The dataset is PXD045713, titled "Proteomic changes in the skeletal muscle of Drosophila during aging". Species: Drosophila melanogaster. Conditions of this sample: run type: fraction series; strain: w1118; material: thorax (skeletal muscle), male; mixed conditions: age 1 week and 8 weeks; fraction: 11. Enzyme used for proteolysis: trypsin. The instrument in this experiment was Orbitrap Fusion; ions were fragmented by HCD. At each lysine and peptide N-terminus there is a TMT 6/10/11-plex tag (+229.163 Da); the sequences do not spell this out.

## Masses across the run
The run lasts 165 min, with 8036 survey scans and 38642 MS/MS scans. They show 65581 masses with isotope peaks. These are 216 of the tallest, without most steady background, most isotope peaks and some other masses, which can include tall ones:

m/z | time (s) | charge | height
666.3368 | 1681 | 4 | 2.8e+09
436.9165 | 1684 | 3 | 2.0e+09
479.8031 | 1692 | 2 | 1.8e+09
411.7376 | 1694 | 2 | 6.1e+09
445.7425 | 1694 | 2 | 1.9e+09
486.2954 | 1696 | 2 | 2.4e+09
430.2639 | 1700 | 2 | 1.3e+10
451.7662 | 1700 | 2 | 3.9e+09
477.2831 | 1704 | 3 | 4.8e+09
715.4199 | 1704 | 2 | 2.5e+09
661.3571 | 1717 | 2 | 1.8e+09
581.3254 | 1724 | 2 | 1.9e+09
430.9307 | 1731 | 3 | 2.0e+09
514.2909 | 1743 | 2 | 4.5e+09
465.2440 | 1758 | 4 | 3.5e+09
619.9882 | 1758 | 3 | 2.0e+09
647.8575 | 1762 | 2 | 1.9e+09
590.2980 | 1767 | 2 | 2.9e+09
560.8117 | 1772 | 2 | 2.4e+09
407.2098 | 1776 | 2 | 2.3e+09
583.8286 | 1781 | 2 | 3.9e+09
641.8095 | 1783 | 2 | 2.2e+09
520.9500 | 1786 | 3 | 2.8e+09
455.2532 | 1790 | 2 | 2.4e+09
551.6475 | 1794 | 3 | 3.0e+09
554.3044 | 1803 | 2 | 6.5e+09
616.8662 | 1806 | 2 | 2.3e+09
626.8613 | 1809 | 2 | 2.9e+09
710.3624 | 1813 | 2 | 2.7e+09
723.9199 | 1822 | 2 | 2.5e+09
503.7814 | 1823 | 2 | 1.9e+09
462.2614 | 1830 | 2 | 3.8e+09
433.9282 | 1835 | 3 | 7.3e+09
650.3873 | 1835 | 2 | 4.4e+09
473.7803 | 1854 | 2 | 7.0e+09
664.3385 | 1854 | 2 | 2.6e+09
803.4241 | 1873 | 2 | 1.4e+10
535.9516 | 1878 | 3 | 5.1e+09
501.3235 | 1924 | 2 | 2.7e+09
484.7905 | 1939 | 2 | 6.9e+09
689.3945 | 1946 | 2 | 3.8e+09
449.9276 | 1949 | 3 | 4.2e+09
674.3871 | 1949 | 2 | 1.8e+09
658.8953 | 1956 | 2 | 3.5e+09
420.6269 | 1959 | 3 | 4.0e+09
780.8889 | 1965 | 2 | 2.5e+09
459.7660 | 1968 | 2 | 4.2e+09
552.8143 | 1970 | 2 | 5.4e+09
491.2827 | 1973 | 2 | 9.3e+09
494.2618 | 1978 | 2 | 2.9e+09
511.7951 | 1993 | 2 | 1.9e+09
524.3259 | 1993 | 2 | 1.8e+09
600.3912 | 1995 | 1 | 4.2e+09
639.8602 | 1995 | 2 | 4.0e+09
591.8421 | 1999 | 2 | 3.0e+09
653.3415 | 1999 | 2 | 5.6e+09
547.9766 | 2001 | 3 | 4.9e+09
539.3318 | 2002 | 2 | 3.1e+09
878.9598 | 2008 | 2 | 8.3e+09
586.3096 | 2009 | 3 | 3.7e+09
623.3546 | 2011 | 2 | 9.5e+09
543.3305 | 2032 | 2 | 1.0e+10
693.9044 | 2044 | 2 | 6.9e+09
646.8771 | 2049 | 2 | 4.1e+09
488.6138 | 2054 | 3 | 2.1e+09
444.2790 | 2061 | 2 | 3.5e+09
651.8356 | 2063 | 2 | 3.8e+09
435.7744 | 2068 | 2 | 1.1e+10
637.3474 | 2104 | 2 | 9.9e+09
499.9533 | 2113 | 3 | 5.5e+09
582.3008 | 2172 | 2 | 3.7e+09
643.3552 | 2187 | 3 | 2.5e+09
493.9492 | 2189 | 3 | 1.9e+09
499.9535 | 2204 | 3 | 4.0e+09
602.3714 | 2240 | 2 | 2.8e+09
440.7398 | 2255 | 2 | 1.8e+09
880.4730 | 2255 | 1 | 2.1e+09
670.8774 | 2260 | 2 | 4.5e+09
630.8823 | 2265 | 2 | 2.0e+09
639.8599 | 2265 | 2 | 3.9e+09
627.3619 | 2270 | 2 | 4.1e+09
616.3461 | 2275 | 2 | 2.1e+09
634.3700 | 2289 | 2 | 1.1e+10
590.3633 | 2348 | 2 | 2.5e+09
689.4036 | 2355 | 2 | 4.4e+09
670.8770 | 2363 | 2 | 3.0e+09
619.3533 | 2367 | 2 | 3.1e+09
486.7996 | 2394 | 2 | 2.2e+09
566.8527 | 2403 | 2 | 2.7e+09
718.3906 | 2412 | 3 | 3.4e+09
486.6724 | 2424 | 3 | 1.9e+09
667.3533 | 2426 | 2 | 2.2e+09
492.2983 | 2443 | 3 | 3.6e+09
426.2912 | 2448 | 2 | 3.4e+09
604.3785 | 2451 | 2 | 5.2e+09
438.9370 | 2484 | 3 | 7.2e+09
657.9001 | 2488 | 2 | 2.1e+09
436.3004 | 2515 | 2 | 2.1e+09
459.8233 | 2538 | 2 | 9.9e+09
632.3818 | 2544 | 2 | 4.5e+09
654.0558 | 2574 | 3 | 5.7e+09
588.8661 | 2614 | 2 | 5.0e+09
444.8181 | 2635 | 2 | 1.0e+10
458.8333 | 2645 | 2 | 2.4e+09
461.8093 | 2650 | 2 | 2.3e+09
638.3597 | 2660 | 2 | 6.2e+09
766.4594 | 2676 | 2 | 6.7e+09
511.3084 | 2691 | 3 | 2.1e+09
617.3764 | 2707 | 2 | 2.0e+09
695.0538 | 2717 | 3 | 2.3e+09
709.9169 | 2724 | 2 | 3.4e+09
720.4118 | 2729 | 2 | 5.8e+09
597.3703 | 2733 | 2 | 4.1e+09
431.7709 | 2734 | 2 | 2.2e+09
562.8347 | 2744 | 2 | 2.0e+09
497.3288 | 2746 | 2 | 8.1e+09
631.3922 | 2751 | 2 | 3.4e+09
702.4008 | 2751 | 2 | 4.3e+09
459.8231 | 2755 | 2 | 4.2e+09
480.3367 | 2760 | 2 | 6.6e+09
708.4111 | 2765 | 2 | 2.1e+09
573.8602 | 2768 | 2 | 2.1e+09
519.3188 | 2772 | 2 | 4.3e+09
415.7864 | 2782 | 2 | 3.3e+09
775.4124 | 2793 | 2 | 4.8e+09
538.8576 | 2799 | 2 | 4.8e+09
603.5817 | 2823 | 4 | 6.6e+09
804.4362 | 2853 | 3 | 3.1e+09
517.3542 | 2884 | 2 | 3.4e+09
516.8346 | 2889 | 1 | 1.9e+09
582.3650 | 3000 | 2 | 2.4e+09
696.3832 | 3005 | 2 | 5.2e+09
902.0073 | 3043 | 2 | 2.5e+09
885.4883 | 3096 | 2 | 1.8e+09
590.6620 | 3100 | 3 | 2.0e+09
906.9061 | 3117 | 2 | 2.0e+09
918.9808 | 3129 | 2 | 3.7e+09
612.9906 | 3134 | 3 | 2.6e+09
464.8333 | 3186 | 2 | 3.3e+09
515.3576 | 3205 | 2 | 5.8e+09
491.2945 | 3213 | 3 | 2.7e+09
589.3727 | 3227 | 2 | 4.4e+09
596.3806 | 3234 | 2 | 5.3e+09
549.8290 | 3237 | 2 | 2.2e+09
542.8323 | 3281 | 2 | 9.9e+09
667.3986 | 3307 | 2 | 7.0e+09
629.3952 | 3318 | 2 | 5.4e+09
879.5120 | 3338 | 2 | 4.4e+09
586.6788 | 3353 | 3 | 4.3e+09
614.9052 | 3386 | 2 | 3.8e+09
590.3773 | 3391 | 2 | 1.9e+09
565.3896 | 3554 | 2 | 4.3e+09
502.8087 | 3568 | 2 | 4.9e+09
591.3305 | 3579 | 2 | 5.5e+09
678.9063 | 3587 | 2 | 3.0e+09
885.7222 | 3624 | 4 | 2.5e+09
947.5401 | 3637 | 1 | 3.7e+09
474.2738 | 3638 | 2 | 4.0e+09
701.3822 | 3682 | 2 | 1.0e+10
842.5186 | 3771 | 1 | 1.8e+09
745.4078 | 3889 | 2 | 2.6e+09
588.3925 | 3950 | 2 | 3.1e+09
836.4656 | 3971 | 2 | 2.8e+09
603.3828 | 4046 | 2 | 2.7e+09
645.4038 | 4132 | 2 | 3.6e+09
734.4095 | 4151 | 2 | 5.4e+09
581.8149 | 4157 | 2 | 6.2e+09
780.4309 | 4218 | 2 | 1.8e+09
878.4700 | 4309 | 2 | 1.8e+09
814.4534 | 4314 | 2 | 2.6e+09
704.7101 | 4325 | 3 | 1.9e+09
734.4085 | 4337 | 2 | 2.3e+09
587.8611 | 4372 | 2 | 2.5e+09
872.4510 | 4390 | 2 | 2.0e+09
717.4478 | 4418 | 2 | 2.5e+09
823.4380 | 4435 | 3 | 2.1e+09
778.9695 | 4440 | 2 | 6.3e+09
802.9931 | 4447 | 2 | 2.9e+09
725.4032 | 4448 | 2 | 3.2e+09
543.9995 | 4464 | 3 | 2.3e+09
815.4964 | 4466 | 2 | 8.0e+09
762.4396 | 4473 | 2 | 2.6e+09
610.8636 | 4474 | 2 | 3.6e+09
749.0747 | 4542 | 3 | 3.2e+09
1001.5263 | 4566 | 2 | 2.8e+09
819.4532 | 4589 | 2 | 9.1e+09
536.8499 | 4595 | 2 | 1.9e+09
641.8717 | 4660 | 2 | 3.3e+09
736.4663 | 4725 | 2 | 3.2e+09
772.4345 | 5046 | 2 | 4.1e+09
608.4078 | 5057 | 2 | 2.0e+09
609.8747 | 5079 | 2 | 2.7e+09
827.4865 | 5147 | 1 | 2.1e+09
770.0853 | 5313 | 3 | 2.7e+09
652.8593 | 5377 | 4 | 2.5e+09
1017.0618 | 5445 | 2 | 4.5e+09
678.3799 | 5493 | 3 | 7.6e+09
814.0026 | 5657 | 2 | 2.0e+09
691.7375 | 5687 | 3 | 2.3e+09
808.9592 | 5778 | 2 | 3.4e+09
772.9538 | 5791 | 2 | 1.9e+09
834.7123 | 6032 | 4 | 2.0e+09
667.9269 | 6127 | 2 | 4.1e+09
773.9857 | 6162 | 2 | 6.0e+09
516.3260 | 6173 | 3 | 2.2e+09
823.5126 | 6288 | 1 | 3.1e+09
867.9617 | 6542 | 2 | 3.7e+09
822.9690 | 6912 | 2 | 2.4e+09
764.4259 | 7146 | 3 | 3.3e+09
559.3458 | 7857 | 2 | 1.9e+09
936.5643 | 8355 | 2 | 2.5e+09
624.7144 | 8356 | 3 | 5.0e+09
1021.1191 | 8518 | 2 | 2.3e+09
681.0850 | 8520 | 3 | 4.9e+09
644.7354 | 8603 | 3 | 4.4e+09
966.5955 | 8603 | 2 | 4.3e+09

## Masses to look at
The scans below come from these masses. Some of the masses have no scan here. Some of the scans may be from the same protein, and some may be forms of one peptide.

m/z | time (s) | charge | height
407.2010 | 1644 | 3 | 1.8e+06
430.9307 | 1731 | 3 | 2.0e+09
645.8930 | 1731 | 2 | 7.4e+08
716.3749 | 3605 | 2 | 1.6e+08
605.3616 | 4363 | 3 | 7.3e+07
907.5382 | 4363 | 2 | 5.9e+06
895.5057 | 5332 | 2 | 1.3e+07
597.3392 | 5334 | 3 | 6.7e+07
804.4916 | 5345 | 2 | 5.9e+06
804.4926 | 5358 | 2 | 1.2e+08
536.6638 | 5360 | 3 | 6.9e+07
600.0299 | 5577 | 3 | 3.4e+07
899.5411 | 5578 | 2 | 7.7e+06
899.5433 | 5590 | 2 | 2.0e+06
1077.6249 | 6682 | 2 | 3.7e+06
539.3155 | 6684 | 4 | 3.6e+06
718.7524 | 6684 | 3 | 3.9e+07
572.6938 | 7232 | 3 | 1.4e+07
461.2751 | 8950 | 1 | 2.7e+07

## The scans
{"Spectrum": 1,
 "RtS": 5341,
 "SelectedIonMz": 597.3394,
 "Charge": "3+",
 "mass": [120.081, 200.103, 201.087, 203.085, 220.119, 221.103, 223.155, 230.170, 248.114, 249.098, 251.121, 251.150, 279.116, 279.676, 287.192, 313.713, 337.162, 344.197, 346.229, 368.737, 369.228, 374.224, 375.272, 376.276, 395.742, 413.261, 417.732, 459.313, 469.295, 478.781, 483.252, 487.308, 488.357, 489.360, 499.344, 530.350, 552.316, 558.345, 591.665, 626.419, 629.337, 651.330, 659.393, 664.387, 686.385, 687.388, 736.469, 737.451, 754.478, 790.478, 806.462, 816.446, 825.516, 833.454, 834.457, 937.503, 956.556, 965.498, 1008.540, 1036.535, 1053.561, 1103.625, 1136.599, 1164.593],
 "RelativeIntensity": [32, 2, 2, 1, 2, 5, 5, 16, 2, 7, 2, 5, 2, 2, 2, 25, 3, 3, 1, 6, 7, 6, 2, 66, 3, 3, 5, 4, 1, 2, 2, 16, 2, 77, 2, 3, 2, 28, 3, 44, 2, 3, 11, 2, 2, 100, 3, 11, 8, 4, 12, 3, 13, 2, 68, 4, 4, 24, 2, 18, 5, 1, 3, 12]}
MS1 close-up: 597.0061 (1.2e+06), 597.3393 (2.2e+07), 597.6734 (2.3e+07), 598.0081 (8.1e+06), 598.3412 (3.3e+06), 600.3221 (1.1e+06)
Assignments:
- y1 +K, 376.276
- y2 +L, 489.360
- y3 +H, 626.419
- y3(2+), 313.713
- y4 +Q, 754.478
- y5 +A, 825.516
- y5(2+), 413.261
- y6 +M, 956.556
- y6(2+), 478.781
- y7 +F, 1103.625
- y7(2+), 552.316
- b1 +G, 287.192
- b2 +S, 374.224
- b3 +L, 487.308
- b4 +A, 558.345
- b5 +E, 687.388
- b6 +F, 834.457
- b7 +M, 965.498
- b8 +A, 1036.535
- b9 +Q, 1164.593
- b10(2+) +H, 651.330
- y4-H2O, 736.469
- y4-NH3, 737.451
- y4-NH3(2+), 369.228
- b3-H2O, 469.295
- b6-H2O, 816.446
- a2, 346.229
- a3, 459.313
- a4, 530.350
- a5, 659.393
- a6, 806.462
- a7, 937.503
- a8, 1008.540
- a9, 1136.599
- parent-NH3(3+), 591.665
- int(AQ), 200.103
- int(AE), 201.087
- int(MA), 203.085
- int(HL-CO), 223.155
- int(FM-CO), 251.121
- int(HL), 251.150
- int(FM), 279.116
- int(AQH), 337.162
- Imm-F, 120.081
- cleaved tag, 230.170
Peptide call: GSLAEFMAQHLK
Confidence: 0.99
Alternatives: none in contention
From: FI11325p (Dmel\CG5567, Q9VVL5)

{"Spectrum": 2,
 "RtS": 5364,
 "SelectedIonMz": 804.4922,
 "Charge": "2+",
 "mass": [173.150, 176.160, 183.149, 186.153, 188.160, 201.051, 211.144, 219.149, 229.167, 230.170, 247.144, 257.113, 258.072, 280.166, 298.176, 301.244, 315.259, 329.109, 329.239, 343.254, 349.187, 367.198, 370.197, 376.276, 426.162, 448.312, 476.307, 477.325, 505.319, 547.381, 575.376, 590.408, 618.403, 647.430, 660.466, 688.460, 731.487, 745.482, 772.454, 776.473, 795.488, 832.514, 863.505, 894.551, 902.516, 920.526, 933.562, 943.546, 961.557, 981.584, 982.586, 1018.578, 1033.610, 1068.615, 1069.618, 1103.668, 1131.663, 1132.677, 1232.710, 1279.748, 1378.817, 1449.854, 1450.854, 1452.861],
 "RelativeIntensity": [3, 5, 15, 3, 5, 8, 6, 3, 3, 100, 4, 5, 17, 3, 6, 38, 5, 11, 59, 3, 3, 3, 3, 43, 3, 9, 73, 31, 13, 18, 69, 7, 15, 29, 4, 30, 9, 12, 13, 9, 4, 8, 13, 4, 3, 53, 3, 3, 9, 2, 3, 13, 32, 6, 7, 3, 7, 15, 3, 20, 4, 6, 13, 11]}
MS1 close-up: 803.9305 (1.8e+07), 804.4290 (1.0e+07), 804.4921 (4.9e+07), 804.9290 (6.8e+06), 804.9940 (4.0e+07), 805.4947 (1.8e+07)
Assignments:
- y1 +K, 376.276
- y2 +T, 477.325
- y3 +I, 590.408
- y4 +G, 647.430
- y5 +E, 776.473
- y6 +S, 863.505
- y7 +G, 920.526
- y8 +I, 1033.610
- y9 +V, 1132.677
- y10 +F, 1279.748
- b1 +V, 329.239
- b2 +F, 476.307
- b3 +V, 575.376
- b4 +I, 688.460
- b5 +G, 745.482
- b6 +S, 832.514
- b7 +E, 961.557
- b8 +G, 1018.578
- b9 +I, 1131.663
- b10 +T, 1232.710
- y7-H2O, 902.516
- b7-H2O, 943.546
- a1, 301.244
- a2, 448.312
- a3, 547.381
- a4, 660.466
- a7, 933.562
- a9, 1103.668
- parent-H2O(2+), 795.488
- int(FV-CO), 219.149
- int(FV), 247.144
- cleaved tag, 230.170
Peptide call: VFVIGSEGITK
Confidence: 0.99
Alternatives: none in contention
From: FI11325p (Dmel\CG5567, Q9VVL5)

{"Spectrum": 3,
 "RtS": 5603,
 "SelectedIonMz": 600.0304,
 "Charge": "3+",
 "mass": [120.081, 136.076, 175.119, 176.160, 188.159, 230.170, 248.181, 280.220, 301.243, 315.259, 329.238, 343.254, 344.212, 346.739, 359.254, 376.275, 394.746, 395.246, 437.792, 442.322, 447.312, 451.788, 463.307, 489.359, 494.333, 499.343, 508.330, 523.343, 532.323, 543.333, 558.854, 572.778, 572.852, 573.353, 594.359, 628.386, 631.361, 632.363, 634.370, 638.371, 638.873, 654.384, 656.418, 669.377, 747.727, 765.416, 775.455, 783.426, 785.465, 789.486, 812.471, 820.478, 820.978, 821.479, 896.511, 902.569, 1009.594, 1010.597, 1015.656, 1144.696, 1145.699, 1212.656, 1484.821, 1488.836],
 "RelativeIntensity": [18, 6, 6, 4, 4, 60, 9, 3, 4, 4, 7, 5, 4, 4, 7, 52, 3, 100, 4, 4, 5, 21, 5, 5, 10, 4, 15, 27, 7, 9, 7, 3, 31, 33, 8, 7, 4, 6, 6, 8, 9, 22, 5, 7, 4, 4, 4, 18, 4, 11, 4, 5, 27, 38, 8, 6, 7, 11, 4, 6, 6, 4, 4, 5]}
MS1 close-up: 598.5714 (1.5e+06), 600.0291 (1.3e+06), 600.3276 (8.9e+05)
Assignments:
- y1 +K, 376.275
- y2 +F, 523.343
- y3 +M, 654.384
- y4 +E, 783.426
- y5 +L, 896.511
- y6 +L, 1009.594
- b3 +KSD, 789.486
- b3(2+), 395.246
- b4 +L, 902.569
- b4(2+), 451.788
- b5 +L, 1015.656
- b5(2+), 508.330
- b6 +E, 1144.696
- b6(2+), 572.852
- b7(2+) +M, 638.371
- y4-H2O, 765.416
- parent-NH3(3+), 594.359
- Imm-F, 120.081
- cleaved tag, 230.170
- b6(2+) isotope, 573.353
- b7(2+) isotope, 638.873
- b6 isotope, 1145.699
Peptide call: KSDLLEMFK
Confidence: 0.99
Alternatives: none in contention
From: threonine--tRNA ligase (ThrRS, Q8MRL7)

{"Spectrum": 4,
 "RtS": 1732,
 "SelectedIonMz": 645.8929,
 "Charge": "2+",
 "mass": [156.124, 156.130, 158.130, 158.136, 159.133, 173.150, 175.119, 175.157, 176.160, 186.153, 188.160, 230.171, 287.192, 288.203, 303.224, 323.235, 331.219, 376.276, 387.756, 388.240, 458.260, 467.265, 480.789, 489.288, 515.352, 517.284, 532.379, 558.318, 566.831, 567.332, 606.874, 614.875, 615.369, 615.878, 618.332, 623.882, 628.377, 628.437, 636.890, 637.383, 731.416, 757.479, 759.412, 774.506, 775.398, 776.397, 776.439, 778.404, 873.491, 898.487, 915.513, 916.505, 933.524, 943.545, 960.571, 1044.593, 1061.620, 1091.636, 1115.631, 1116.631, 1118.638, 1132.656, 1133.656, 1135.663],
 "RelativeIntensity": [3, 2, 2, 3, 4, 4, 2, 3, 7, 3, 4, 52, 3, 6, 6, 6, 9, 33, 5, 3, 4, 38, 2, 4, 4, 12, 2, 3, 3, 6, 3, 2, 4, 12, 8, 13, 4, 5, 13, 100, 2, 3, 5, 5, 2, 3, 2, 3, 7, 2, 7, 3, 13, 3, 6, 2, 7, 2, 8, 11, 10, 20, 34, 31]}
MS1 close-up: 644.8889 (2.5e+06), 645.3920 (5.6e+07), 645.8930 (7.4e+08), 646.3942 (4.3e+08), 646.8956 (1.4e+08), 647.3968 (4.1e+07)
Assignments:
- y1 +K, 376.276
- y2 +R, 532.379
- y4 +EI, 774.506
- y4(2+), 387.756
- y6 +GE, 960.571
- y6(2+), 480.789
- b1 +T, 331.219
- b2 +G, 388.240
- b3 +E, 517.284
- b5 +EI, 759.412
- b6 +R, 915.513
- b6(2+), 458.260
- y2-NH3, 515.352
- y3-NH3, 628.437
- y4-NH3, 757.479
- y6-NH3, 943.545
- b6-NH3, 898.487
- a1, 303.224
- a3, 489.288
- a5, 731.416
- parent-H2O(2+), 636.890
- parent-NH3(2+), 637.383
- cleaved tag, 230.171
Peptide call: TGEEIRK
Confidence: 0.90
Alternatives: none in contention
From: Odorant-binding protein 99c (Obp99c, A9QK28)

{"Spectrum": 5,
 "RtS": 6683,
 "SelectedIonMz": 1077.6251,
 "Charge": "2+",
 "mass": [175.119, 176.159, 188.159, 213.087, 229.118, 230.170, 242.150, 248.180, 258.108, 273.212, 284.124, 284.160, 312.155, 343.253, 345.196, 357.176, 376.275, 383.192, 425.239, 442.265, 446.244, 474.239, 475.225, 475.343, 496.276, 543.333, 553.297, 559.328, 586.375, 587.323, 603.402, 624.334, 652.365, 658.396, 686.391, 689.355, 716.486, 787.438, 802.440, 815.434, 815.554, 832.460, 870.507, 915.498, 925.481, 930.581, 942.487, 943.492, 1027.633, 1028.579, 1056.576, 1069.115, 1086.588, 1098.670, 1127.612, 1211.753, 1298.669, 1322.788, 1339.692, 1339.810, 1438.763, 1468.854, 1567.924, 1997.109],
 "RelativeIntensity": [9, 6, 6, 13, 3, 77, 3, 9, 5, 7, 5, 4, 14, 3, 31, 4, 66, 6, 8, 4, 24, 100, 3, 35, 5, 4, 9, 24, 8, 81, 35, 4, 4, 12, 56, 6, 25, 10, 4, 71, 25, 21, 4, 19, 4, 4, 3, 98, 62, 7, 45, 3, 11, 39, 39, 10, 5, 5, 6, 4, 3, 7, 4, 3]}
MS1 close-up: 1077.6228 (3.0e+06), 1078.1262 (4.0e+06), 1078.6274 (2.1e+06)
Assignments:
- y1 +K, 376.275
- y2 +V, 475.343
- y3 +Q, 603.402
- y4 +L, 716.486
- y5 +V, 815.554
- y6 +D, 930.581
- y7 +P, 1027.633
- y8 +A, 1098.670
- y9 +I, 1211.753
- y10 +Q, 1339.810
- y11 +E, 1468.854
- y12 +V, 1567.924
- b1 +D, 345.196
- b2 +E, 474.239
- b3 +I, 587.323
- b4 +V, 686.391
- b5 +E, 815.434
- b6 +Q, 943.492
- b7 +I, 1056.576
- b8 +A, 1127.612
- b10 +PD, 1339.692
- b11 +V, 1438.763
- y3-NH3, 586.375
- y10-NH3, 1322.788
- b6-H2O, 925.481
- a2, 446.244
- a3, 559.328
- a4, 658.396
- a5, 787.438
- a6, 915.498
- a7, 1028.579
- parent-NH3(2+), 1069.115
- int(PD), 213.087
- int(VE), 229.118
- int(QI), 242.150
- int(EQ), 258.108
- int(APD), 284.124
- int(PDV), 312.155
- int(VEQ), 357.176
- int(APDV), 383.192
- int(PDVL), 425.239
- int(PDVLQ), 553.297
- int(PDVLQV), 652.365
- cleaved tag, 230.170
Peptide call: DEIVEQIAPDVLQVK
Confidence: 0.99
Alternatives: none in contention
From: Uncharacterized protein (CG14481, A1ZAX7)

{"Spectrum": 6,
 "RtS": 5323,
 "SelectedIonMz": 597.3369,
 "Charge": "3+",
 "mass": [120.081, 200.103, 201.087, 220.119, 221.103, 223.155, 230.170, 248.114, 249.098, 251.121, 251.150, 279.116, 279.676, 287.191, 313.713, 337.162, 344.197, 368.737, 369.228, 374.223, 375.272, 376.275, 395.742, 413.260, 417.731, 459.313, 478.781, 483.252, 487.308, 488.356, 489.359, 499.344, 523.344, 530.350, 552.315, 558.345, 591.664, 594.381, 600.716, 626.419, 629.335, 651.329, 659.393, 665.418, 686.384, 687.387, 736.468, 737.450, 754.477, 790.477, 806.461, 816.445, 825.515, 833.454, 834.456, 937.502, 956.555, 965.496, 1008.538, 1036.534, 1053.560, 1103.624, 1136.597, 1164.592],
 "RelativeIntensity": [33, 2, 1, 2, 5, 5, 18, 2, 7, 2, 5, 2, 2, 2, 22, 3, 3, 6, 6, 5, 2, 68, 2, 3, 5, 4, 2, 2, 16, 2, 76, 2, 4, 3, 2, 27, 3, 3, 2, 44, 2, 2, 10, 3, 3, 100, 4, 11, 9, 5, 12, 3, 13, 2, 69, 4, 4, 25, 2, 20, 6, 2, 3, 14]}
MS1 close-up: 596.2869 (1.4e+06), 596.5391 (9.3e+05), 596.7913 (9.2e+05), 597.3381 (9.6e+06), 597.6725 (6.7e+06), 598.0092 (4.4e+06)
Same precursor as scan 1 and at about the same time. Recurring here: that scan's y3(2+), y4, y5, y5(2+), y6, y6(2+), y7 and y7(2+).
Assignments:
- y1 +K, 376.275
- y2 +L, 489.359
- y3 +H, 626.419
- y3(2+), 313.713
- y4 +Q, 754.477
- y5 +A, 825.515
- y5(2+), 413.260
- y6 +M, 956.555
- y6(2+), 478.781
- y7 +F, 1103.624
- y7(2+), 552.315
- b1 +G, 287.191
- b2 +S, 374.223
- b3 +L, 487.308
- b4 +A, 558.345
- b5 +E, 687.387
- b6 +F, 834.456
- b7 +M, 965.496
- b8 +A, 1036.534
- b9 +Q, 1164.592
- b10(2+) +H, 651.329
- y4-H2O, 736.468
- y4-NH3, 737.450
- y4-NH3(2+), 369.228
- b6-H2O, 816.445
- a3, 459.313
- a4, 530.350
- a5, 659.393
- a6, 806.461
- a7, 937.502
- a8, 1008.538
- a9, 1136.597
- parent-NH3(3+), 591.664
- int(AQ), 200.103
- int(AE), 201.087
- int(HL-CO), 223.155
- int(FM-CO), 251.121
- int(HL), 251.150
- int(FM), 279.116
- int(AQH), 337.162
- Imm-F, 120.081
- cleaved tag, 230.170
Peptide call: GSLAEFMAQHLK
Confidence: 0.99
Alternatives: none in contention
From: FI11325p (Dmel\CG5567, Q9VVL5)

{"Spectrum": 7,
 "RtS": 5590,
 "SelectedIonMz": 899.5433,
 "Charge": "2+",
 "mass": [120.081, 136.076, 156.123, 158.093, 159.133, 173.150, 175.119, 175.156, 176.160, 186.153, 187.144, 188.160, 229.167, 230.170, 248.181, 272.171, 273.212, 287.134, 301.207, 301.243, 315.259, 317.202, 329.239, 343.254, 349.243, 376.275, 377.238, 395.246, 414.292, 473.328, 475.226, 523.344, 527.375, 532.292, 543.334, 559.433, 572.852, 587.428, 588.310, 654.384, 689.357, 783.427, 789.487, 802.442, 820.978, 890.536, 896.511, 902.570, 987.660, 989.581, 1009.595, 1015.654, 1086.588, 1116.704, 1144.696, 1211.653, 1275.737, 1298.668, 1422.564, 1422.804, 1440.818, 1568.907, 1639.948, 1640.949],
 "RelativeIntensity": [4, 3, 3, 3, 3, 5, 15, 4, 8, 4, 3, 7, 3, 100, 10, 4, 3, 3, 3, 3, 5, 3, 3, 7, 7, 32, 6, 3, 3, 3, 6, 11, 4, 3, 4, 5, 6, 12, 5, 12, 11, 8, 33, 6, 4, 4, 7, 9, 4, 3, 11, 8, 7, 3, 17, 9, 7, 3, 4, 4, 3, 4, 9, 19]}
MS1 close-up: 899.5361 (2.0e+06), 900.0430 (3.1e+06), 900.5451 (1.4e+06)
The same neutral mass as scan 3, at another charge and at about the same time. Recurring here: that scan's b6, b6(2+), y1, y2, y3, y4, y5 and y6.
Assignments:
- y1 +K, 376.275
- y2 +F, 523.344
- y3 +M, 654.384
- y4 +E, 783.427
- y5 +L, 896.511
- y6 +L, 1009.595
- y8 +SD, 1211.653
- b1 +K, 587.428
- b3 +SD, 789.487
- b4 +L, 902.570
- b5 +L, 1015.654
- b6 +E, 1144.696
- b6(2+), 572.852
- b7 +M, 1275.737
- b8 +F, 1422.804
- a1, 559.433
- a5, 987.660
- a6, 1116.704
- parent-H2O(2+), 890.536
- Imm-F, 120.081
- cleaved tag, 230.170
Peptide call: KSDLLEMFK
Confidence: 0.99
Alternatives: none in contention
From: threonine--tRNA ligase (ThrRS, Q8MRL7)

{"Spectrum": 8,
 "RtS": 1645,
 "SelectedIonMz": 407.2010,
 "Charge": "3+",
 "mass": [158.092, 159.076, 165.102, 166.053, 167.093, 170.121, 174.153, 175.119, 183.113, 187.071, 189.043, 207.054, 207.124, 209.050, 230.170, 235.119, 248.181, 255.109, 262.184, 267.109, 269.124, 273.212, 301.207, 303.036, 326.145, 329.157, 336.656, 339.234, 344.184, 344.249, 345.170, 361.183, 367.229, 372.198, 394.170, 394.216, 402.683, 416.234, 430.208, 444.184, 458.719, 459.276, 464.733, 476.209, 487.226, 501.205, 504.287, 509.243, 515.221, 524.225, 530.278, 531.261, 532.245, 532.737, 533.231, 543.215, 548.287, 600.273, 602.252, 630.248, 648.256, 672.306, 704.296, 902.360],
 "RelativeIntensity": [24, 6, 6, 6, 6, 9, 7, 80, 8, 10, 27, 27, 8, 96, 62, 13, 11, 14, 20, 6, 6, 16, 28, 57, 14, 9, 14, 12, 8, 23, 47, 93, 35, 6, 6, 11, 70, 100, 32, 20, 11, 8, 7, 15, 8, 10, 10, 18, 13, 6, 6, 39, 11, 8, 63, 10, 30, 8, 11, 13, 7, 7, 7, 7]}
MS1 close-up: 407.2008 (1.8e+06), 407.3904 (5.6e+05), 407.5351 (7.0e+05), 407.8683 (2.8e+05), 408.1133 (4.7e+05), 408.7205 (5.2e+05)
Assignments:
- y1 +R, 175.119
- y3 +GE, 361.183
- y4 +D, 476.209
- y5 +G, 533.231
- y6(2+) +R, 345.170
- y7(2+) +D, 402.683
- b1 +A, 301.207
- b2 +D, 416.234
- b3 +D, 531.261
- b4(2+) +R, 344.184
- b6(2+) +GD, 430.208
- b7(2+) +G, 458.719
- y1-NH3, 158.092
- y5-H2O, 515.221
- y6-NH3, 672.306
- y6-NH3(2+), 336.656
- y7-NH3(2+), 394.170
- y8-NH3, 902.360
- a1, 273.212
- int(GE-CO), 159.076
- int(GE), 187.071
- int(DRG), 329.157
- int(DDRG), 444.184
- cleaved tag, 230.170
Peptide call: ADDRGDGER
Confidence: 0.99
Alternatives: none in contention
From: Syncrip, isoform J (Syp, A0A0B4KHT5)

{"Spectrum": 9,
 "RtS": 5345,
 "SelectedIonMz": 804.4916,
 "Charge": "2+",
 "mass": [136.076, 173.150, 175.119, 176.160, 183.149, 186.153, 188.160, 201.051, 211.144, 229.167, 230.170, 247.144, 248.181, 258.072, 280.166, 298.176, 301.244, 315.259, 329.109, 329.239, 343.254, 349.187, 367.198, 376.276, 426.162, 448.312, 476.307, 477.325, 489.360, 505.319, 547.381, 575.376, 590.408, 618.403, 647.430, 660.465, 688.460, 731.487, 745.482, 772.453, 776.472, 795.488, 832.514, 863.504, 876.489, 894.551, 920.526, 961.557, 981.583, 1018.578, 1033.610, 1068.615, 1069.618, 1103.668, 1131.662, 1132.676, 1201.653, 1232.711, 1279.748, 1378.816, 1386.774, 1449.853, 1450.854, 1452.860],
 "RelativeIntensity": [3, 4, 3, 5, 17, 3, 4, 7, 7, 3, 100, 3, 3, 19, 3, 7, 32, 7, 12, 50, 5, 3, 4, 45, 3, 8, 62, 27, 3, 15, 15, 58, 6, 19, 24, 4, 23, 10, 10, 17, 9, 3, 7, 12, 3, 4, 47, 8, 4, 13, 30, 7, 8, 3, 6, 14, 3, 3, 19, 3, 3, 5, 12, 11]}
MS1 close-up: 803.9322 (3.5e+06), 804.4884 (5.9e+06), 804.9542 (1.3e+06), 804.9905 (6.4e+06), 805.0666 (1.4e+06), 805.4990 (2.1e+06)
Same precursor as scan 2 and at about the same time. Shared peaks include scan 2's y3, y4, y5, y6, y7, y8, y9 and y10.
Assignments:
- y1 +K, 376.276
- y2 +T, 477.325
- y3 +I, 590.408
- y4 +G, 647.430
- y5 +E, 776.472
- y6 +S, 863.504
- y7 +G, 920.526
- y8 +I, 1033.610
- y9 +V, 1132.676
- y10 +F, 1279.748
- b1 +V, 329.239
- b2 +F, 476.307
- b3 +V, 575.376
- b4 +I, 688.460
- b5 +G, 745.482
- b6 +S, 832.514
- b7 +E, 961.557
- b8 +G, 1018.578
- b9 +I, 1131.662
- b10 +T, 1232.711
- a1, 301.244
- a2, 448.312
- a3, 547.381
- a4, 660.465
- a9, 1103.668
- parent-H2O(2+), 795.488
- int(FV), 247.144
- cleaved tag, 230.170
Peptide call: VFVIGSEGITK
Confidence: 0.99
Alternatives: none in contention
From: FI11325p (Dmel\CG5567, Q9VVL5)

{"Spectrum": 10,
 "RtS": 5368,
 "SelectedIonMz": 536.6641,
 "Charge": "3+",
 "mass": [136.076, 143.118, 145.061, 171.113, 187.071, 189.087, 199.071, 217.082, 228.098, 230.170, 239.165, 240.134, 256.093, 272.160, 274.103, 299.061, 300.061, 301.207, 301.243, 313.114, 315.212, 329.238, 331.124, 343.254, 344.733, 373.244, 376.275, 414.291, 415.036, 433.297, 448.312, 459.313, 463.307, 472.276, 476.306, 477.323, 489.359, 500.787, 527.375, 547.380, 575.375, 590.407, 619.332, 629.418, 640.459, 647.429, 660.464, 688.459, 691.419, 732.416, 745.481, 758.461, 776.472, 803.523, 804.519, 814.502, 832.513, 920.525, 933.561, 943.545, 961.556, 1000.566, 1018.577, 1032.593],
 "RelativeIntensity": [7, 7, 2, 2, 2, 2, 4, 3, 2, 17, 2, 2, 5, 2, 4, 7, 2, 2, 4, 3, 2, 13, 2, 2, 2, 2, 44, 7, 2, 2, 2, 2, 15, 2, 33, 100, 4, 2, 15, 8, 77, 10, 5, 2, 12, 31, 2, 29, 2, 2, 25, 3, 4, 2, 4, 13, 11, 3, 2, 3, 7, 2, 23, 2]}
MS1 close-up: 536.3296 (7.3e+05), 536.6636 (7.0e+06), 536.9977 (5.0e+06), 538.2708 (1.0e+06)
The same neutral mass as scan 2, in a different charge state and at about the same time. Shared peaks include scan 2's b7, b8, y1, y2, y3, y4, y5 and y7.
Assignments:
- y1 +K, 376.275
- y2 +T, 477.323
- y2(2+), 239.165
- y3 +I, 590.407
- y4 +G, 647.429
- y5 +E, 776.472
- y7 +GS, 920.525
- b1 +V, 329.238
- b2 +F, 476.306
- b3 +V, 575.375
- b4 +I, 688.459
- b5 +G, 745.481
- b6 +S, 832.513
- b7 +E, 961.556
- b8 +G, 1018.577
- y2-H2O, 459.313
- y4-H2O, 629.418
- y4-H2O(2+), 315.212
- y5-H2O, 758.461
- b6-H2O, 814.502
- b7-H2O, 943.545
- b8-H2O, 1000.566
- a1, 301.243
- a2, 448.312
- a3, 547.380
- a4, 660.464
- a6, 804.519
- a7, 933.561
- int(IG-CO), 143.118
- int(GS), 145.061
- int(IG), 171.113
- int(EG), 187.071
- int(SE-CO), 189.087
- int(SE-H2O), 199.071
- int(SE), 217.082
- int(GSE-H2O), 256.093
- int(GIT), 272.160
- int(GSE), 274.103
- int(GSEG), 331.124
- cleaved tag, 230.170
Peptide call: VFVIGSEGITK
Confidence: 0.99
Alternatives: none in contention
From: FI11325p (Dmel\CG5567, Q9VVL5)

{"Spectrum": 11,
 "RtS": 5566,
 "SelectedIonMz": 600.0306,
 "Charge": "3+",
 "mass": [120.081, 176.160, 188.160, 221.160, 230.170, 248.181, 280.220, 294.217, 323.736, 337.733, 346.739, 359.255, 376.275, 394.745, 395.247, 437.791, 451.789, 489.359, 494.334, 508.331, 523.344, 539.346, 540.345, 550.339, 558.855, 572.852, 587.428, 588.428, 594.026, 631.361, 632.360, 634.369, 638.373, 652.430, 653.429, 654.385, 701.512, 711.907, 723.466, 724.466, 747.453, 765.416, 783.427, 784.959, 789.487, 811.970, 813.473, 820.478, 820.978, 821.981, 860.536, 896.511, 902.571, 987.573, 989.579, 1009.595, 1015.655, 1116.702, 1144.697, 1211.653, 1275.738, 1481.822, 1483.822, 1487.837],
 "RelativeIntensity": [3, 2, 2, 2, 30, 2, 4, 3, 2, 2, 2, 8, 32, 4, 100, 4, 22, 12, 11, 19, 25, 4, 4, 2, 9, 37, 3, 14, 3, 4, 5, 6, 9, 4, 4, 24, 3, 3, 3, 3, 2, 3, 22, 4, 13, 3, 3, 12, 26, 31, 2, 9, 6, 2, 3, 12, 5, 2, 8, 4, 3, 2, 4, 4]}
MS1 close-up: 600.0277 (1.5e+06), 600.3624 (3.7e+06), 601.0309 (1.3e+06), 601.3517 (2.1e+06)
Same precursor as scan 3. Recurring here: that scan's b6(2+), b7(2+), y1, y2, y3, y4, y5 and y6.
Assignments:
- y1 +K, 376.275
- y2 +F, 523.344
- y3 +M, 654.385
- y4 +E, 783.427
- y5 +L, 896.511
- y6 +L, 1009.595
- y8 +SD, 1211.653
- b1 +K, 587.428
- b1(2+), 294.217
- b2(2+) +S, 337.733
- b3 +D, 789.487
- b3(2+), 395.247
- b4 +L, 902.571
- b4(2+), 451.789
- b5 +L, 1015.655
- b5(2+), 508.331
- b6 +E, 1144.697
- b6(2+), 572.852
- b7 +M, 1275.738
- b7(2+), 638.373
- b8(2+) +F, 711.907
- y4-H2O, 765.416
- a6, 1116.702
- parent-H2O(3+), 594.026
- Imm-F, 120.081
- cleaved tag, 230.170
Peptide call: KSDLLEMFK
Confidence: 0.99
Alternatives: none in contention
From: threonine--tRNA ligase (ThrRS, Q8MRL7)

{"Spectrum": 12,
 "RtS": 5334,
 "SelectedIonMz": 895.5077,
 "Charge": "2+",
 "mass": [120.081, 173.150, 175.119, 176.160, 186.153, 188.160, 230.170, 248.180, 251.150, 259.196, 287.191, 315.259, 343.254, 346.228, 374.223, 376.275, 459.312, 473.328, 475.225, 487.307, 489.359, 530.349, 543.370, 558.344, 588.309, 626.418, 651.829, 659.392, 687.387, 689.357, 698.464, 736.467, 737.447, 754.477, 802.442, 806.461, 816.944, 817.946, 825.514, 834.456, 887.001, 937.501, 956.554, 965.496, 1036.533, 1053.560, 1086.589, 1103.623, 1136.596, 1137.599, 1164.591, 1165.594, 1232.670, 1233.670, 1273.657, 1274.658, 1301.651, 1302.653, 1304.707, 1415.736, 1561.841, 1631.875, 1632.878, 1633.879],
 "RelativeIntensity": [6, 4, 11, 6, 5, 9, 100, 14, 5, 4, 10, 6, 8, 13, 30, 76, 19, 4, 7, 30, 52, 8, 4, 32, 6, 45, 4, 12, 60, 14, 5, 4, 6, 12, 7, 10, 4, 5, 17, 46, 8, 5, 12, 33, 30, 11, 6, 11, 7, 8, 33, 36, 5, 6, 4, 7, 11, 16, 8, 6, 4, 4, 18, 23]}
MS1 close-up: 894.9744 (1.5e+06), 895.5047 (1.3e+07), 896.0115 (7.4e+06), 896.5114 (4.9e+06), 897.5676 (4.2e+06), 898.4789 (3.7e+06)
Same neutral mass as scan 1, in a different charge state and at about the same time. Shared peaks include scan 1's b9, y1, y2, y3, y4, y5, y6 and y7.
Assignments:
- y1 +K, 376.275
- y2 +L, 489.359
- y3 +H, 626.418
- y4 +Q, 754.477
- y5 +A, 825.514
- y6 +M, 956.554
- y7 +F, 1103.623
- y8 +E, 1232.670
- b1 +G, 287.191
- b2 +S, 374.223
- b3 +L, 487.307
- b4 +A, 558.344
- b5 +E, 687.387
- b6 +F, 834.456
- b7 +M, 965.496
- b8 +A, 1036.533
- b9 +Q, 1164.591
- b10 +H, 1301.651
- y4-H2O, 736.467
- y4-NH3, 737.447
- y7-NH3, 1086.589
- a1, 259.196
- a2, 346.228
- a3, 459.312
- a4, 530.349
- a5, 659.392
- a6, 806.461
- a7, 937.501
- a9, 1136.596
- a10, 1273.657
- int(HL), 251.150
- Imm-F, 120.081
- cleaved tag, 230.170
- a9 isotope, 1137.599
- b9 isotope, 1165.594
- y8 isotope, 1233.670
- a10 isotope, 1274.658
- b10 isotope, 1302.653
Peptide call: GSLAEFMAQHLK
Confidence: 0.99
Alternatives: none in contention
From: FI11325p (Dmel\CG5567, Q9VVL5)

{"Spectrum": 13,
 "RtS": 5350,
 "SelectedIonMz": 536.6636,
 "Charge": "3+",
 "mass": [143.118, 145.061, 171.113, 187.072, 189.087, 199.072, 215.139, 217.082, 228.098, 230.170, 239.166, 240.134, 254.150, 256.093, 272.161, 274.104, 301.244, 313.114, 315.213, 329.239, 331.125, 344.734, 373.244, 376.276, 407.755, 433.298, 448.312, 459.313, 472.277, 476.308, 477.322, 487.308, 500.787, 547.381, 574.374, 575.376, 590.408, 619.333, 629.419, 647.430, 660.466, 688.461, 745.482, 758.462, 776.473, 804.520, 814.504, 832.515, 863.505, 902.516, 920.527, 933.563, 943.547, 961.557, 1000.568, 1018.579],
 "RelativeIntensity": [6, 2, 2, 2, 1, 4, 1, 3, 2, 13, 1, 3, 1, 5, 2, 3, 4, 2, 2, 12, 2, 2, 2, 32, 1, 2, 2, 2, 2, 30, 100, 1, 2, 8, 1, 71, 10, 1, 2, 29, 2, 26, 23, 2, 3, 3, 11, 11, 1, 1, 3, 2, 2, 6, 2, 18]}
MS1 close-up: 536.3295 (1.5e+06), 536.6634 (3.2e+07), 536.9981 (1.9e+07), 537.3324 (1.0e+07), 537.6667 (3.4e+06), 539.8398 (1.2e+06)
Same neutral mass as scan 9, at another charge and at about the same time. Shared peaks include that scan's b8, y1, y2, y3, y4, y5, y6 and y7.
Assignments:
- y1 +K, 376.276
- y2 +T, 477.322
- y2(2+), 239.166
- y3 +I, 590.408
- y4 +G, 647.430
- y5 +E, 776.473
- y6 +S, 863.505
- y7 +G, 920.527
- b1 +V, 329.239
- b2 +F, 476.308
- b3 +V, 575.376
- b4 +I, 688.461
- b5 +G, 745.482
- b6 +S, 832.515
- b7 +E, 961.557
- b8 +G, 1018.579
- y2-H2O, 459.313
- y4-H2O, 629.419
- y4-H2O(2+), 315.213
- y5-H2O, 758.462
- y7-H2O, 902.516
- b6-H2O, 814.504
- b7-H2O, 943.547
- b8-H2O, 1000.568
- a1, 301.244
- a2, 448.312
- a3, 547.381
- a4, 660.466
- a6, 804.520
- a7, 933.563
- int(IG-CO), 143.118
- int(GS), 145.061
- int(IG), 171.113
- int(EG), 187.072
- int(SE-CO), 189.087
- int(SE-H2O), 199.072
- int(IT), 215.139
- int(SE), 217.082
- int(GIT-H2O), 254.150
- int(GSE-H2O), 256.093
- int(GIT), 272.161
- int(GSE), 274.104
- int(GSEG), 331.125
- cleaved tag, 230.170
Peptide call: VFVIGSEGITK
Confidence: 0.99
Alternatives: none in contention
From: FI11325p (Dmel\CG5567, Q9VVL5)

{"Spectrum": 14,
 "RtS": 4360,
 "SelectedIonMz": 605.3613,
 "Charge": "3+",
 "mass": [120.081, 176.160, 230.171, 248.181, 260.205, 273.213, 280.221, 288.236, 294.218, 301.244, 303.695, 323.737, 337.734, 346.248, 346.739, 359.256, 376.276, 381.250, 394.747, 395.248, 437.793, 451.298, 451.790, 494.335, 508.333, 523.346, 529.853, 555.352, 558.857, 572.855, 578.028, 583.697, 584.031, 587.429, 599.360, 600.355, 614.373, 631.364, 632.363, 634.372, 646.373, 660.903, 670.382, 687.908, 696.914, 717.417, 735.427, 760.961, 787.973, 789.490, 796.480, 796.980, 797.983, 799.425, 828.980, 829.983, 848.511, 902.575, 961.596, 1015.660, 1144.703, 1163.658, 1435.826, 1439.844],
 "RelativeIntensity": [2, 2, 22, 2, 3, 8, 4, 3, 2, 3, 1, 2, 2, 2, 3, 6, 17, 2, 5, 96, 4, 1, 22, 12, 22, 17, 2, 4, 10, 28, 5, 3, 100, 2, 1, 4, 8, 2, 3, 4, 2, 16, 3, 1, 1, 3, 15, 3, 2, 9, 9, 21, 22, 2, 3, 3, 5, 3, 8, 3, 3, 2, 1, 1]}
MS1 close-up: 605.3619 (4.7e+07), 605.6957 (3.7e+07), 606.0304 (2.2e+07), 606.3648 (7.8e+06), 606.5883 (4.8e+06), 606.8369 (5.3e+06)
Against scan 7, the neutral mass is about 15.99 Da heavier. The peaks in common include that scan's b1, b3, b4, b5, b6, b6(2+), y1 and y2. Shifted by that mass: that scan's y3 to 670.382, y4 to 799.425.
Assignments:
- y1 +K, 376.276
- y2 +F, 523.346
- y3 +M[+15.9949], 670.382
- y4 +E, 799.425
- b1 +K, 587.429
- b1(2+), 294.218
- b2(2+) +S, 337.734
- b3 +D, 789.490
- b3(2+), 395.248
- b4 +L, 902.575
- b4(2+), 451.790
- b5 +L, 1015.660
- b5(2+), 508.333
- b6 +E, 1144.703
- b6(2+), 572.855
- b7(2+) +M[+15.9949], 646.373
- y4-CH4SO, 735.427
- y5-CH4SO, 848.511
- y6-CH4SO, 961.596
- y8-CH4SO, 1163.658
- parent-CH4SO(3+), 584.031
- parent-H2O(3+), 599.360
- Imm-F, 120.081
- cleaved tag, 230.171
Peptide call: KSDLLEM[+15.9949]FK
Confidence: 0.99
Alternatives: none in contention
From: threonine--tRNA ligase (ThrRS, Q8MRL7)

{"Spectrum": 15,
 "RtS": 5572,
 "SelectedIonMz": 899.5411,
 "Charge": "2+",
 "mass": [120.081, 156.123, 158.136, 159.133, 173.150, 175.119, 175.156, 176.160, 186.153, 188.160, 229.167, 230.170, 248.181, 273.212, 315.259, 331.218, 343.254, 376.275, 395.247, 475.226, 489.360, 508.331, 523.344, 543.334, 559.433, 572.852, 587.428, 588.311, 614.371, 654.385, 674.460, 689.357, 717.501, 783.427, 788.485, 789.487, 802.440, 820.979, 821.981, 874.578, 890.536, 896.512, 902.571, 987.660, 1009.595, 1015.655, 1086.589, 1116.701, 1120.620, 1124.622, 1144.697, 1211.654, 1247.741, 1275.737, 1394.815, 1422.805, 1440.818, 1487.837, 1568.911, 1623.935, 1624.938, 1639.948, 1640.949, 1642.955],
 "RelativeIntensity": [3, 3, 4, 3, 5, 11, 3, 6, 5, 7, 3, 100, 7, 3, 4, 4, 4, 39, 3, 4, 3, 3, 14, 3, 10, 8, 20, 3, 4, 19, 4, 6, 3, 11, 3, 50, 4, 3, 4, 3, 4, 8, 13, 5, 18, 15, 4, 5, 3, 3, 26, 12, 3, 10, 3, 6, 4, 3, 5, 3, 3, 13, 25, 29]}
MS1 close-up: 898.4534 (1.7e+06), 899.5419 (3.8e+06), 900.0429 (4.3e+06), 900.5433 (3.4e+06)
The same neutral mass as scan 3, at another charge. The peaks in common include scan 3's b6, b6(2+), y1, y2, y3, y4, y5 and y6.
Assignments:
- y1 +K, 376.275
- y2 +F, 523.344
- y3 +M, 654.385
- y4 +E, 783.427
- y5 +L, 896.512
- y6 +L, 1009.595
- y7 +D, 1124.622
- y8 +S, 1211.654
- b1 +K, 587.428
- b2 +S, 674.460
- b3 +D, 789.487
- b4 +L, 902.571
- b5 +L, 1015.655
- b5(2+), 508.331
- b6 +E, 1144.697
- b6(2+), 572.852
- b7 +M, 1275.737
- b8 +F, 1422.805
- a1, 559.433
- a4, 874.578
- a5, 987.660
- a6, 1116.701
- a7, 1247.741
- a8, 1394.815
- parent-H2O(2+), 890.536
- Imm-F, 120.081
- cleaved tag, 230.170
Peptide call: KSDLLEMFK
Confidence: 0.99
Alternatives: none in contention
From: threonine--tRNA ligase (ThrRS, Q8MRL7)

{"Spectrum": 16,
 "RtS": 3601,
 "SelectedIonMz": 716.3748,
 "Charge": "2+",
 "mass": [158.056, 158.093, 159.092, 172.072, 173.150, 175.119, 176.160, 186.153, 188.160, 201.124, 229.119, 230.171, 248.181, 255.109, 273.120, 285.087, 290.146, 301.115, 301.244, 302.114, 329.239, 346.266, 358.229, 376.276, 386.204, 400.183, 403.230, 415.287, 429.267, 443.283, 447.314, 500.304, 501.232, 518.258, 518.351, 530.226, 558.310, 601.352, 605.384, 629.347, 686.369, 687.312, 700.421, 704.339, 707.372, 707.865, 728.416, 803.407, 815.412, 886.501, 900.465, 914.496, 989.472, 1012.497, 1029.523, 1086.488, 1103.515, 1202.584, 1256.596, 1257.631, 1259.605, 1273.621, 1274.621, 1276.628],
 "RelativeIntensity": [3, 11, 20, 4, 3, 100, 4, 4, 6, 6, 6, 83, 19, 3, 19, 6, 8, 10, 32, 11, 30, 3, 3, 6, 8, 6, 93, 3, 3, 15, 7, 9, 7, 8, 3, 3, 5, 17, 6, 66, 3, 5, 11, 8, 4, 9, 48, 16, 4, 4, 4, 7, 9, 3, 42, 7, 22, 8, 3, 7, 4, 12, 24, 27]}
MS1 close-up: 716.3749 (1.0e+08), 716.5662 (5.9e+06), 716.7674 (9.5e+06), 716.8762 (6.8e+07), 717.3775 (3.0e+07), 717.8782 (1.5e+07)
Assignments:
- y1 +R, 175.119
- y2 +D, 290.146
- y3 +L, 403.230
- y4 +D, 518.258
- y5 +W, 704.339
- y6 +V, 803.407
- y8 +GE, 989.472
- y9 +N, 1103.515
- b1 +V, 329.239
- b2 +N, 443.283
- b3 +G, 500.304
- b4 +E, 629.347
- b5 +V, 728.416
- b6 +W, 914.496
- b7 +D, 1029.523
- b9 +LD, 1257.631
- y1-NH3, 158.093
- y2-NH3, 273.120
- y3-NH3, 386.204
- y4-NH3, 501.232
- y5-NH3, 687.312
- y9-NH3, 1086.488
- b7-NH3, 1012.497
- a1, 301.244
- a2, 415.287
- a4, 601.352
- a5, 700.421
- a6, 886.501
- parent-H2O(2+), 707.372
- parent-NH3(2+), 707.865
- int(NG), 172.072
- int(EV-CO), 201.124
- int(EV), 229.119
- int(NGE), 301.115
- int(WD), 302.114
- int(NGEV), 400.183
- int(EVWD), 530.226
- Imm-W, 159.092
- cleaved tag, 230.171
Peptide call: VNGEVWDLDR
Confidence: 0.99
Alternatives: none in contention
From: threonine--tRNA ligase (ThrRS, Q8MRL7)

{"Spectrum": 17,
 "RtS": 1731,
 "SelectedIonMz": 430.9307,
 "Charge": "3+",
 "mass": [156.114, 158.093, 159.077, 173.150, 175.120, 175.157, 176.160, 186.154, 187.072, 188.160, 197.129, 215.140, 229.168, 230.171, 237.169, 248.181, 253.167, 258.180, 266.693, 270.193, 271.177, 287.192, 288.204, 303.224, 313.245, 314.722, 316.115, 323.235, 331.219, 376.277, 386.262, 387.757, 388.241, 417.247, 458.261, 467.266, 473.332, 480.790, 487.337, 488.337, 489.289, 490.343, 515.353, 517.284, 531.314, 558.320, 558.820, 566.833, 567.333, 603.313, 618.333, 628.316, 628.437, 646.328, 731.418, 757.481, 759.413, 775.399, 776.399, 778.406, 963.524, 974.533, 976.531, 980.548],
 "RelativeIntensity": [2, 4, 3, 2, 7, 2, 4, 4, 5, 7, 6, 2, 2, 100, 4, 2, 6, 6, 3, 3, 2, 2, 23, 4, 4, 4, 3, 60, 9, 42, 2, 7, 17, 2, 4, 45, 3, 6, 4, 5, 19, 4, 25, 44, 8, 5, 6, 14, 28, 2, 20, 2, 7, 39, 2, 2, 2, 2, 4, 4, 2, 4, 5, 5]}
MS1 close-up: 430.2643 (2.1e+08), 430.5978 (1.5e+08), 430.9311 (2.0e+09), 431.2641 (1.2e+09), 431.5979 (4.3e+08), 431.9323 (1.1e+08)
The same neutral mass as scan 4, at another charge and at about the same time. Shared peaks include that scan's b1, b2, b3, b5, b6(2+), y1, y4(2+) and y6(2+).
Assignments:
- y1 +K, 376.277
- y2(2+) +R, 266.693
- y3(2+) +I, 323.235
- y4(2+) +E, 387.757
- y6(2+) +GE, 480.790
- b1 +T, 331.219
- b2 +G, 388.241
- b3 +E, 517.284
- b4 +E, 646.328
- b5 +I, 759.413
- b6(2+) +R, 458.261
- y2-NH3, 515.353
- y2-NH3(2+), 258.180
- y3-NH3, 628.437
- y3-NH3(2+), 314.722
- y4-NH3, 757.481
- b4-H2O, 628.316
- a1, 303.224
- a3, 489.289
- a4, 618.333
- a5, 731.418
- int(GE-CO), 159.077
- int(GE), 187.072
- int(IR), 270.193
- int(GEE), 316.115
- cleaved tag, 230.171
Peptide call: TGEEIRK
Confidence: 0.99
Alternatives: none in contention
From: Odorant-binding protein 99c (Obp99c, A9QK28)

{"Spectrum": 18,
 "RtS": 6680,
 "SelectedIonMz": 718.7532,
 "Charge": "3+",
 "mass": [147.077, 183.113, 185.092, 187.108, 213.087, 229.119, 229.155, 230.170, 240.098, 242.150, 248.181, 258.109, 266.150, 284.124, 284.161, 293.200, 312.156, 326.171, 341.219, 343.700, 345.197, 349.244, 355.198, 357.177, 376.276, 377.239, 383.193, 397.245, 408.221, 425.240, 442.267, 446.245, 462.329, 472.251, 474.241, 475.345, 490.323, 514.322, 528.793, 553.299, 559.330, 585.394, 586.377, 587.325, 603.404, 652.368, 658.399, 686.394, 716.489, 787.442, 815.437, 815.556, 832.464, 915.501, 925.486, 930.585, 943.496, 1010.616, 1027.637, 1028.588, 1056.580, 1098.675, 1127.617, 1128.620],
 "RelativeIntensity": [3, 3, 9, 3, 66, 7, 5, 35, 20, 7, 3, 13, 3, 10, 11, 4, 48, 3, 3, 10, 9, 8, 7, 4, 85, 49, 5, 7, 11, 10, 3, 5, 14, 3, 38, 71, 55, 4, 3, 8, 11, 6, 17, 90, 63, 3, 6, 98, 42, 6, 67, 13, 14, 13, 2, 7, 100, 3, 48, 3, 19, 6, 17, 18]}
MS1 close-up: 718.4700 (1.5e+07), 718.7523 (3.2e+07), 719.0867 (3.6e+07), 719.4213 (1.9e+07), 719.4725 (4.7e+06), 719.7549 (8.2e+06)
The same neutral mass as scan 5, in a different charge state and at about the same time. Shared peaks include that scan's y1, y2, y3, y4, y5, y6, y7 and y8.
Assignments:
- y1 +K, 376.276
- y2 +V, 475.345
- y3 +Q, 603.404
- y4 +L, 716.489
- y5 +V, 815.556
- y6 +D, 930.585
- y7 +P, 1027.637
- y7(2+), 514.322
- y8 +A, 1098.675
- b1 +D, 345.197
- b2 +E, 474.241
- b3 +I, 587.325
- b4 +V, 686.394
- b5 +E, 815.437
- b6 +Q, 943.496
- b7 +I, 1056.580
- b8 +A, 1127.617
- y3-H2O, 585.394
- y3-NH3, 586.377
- y7-NH3, 1010.616
- b6-H2O, 925.486
- a2, 446.245
- a3, 559.330
- a4, 658.399
- a5, 787.442
- a6, 915.501
- a7, 1028.588
- int(PD-CO), 185.092
- int(PD), 213.087
- int(VE), 229.119
- int(EQ-H2O), 240.098
- int(QI), 242.150
- int(EQ), 258.109
- int(APD), 284.124
- int(PDV), 312.156
- int(VLQ), 341.219
- int(VEQ), 357.177
- int(APDV), 383.193
- int(PDVL), 425.240
- int(PDVLQ), 553.299
- int(PDVLQV), 652.368
- cleaved tag, 230.170
- b8 isotope, 1128.620
Peptide call: DEIVEQIAPDVLQVK
Confidence: 0.99
Alternatives: none in contention
From: Uncharacterized protein (CG14481, A1ZAX7)

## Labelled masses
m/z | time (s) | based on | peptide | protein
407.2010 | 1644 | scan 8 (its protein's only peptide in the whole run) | ADDRGDGER | Syp (rests on one peptide)
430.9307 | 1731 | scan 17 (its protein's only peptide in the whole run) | TGEEIRK | Obp99c (rests on one peptide)
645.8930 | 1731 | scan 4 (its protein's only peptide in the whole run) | TGEEIRK | Obp99c (rests on one peptide)
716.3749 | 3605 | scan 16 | VNGEVWDLDR | ThrRS
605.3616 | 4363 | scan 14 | KSDLLEM[+15.9949]FK | ThrRS
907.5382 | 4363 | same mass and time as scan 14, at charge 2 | KSDLLEM[+15.9949]FK | ThrRS
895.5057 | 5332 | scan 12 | GSLAEFMAQHLK | FI11325p (Q9VVL5)
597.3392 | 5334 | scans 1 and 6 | GSLAEFMAQHLK | FI11325p (Q9VVL5)
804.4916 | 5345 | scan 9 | VFVIGSEGITK | FI11325p (Q9VVL5)
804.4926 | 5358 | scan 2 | VFVIGSEGITK | FI11325p (Q9VVL5)
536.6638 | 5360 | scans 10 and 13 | VFVIGSEGITK | FI11325p (Q9VVL5)
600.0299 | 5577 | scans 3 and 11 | KSDLLEMFK | ThrRS
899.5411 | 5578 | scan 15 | KSDLLEMFK | ThrRS
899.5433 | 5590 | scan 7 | KSDLLEMFK | ThrRS
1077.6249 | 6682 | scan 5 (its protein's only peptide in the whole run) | DEIVEQIAPDVLQVK | Uncharacterized protein (A1ZAX7) (rests on one peptide)
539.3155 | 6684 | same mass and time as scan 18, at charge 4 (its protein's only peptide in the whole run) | DEIVEQIAPDVLQVK | Uncharacterized protein (A1ZAX7) (rests on one peptide)
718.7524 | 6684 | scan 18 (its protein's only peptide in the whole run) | DEIVEQIAPDVLQVK | Uncharacterized protein (A1ZAX7) (rests on one peptide)
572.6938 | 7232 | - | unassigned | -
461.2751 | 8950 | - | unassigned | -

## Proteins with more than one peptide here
- Scans 1, 2, 6, 9, 10, 12 and 13: 2 peptides of FI11325p (Dmel\CG5567, Q9VVL5). These scans cover residues 124-134 and 153-164 of its 330 residues.
- Scans 3, 7, 11, 14, 15 and 16: 2 peptides of threonine--tRNA ligase (ThrRS, Q8MRL7). These scans cover residues 148-157 and 249-257 of its 747 residues.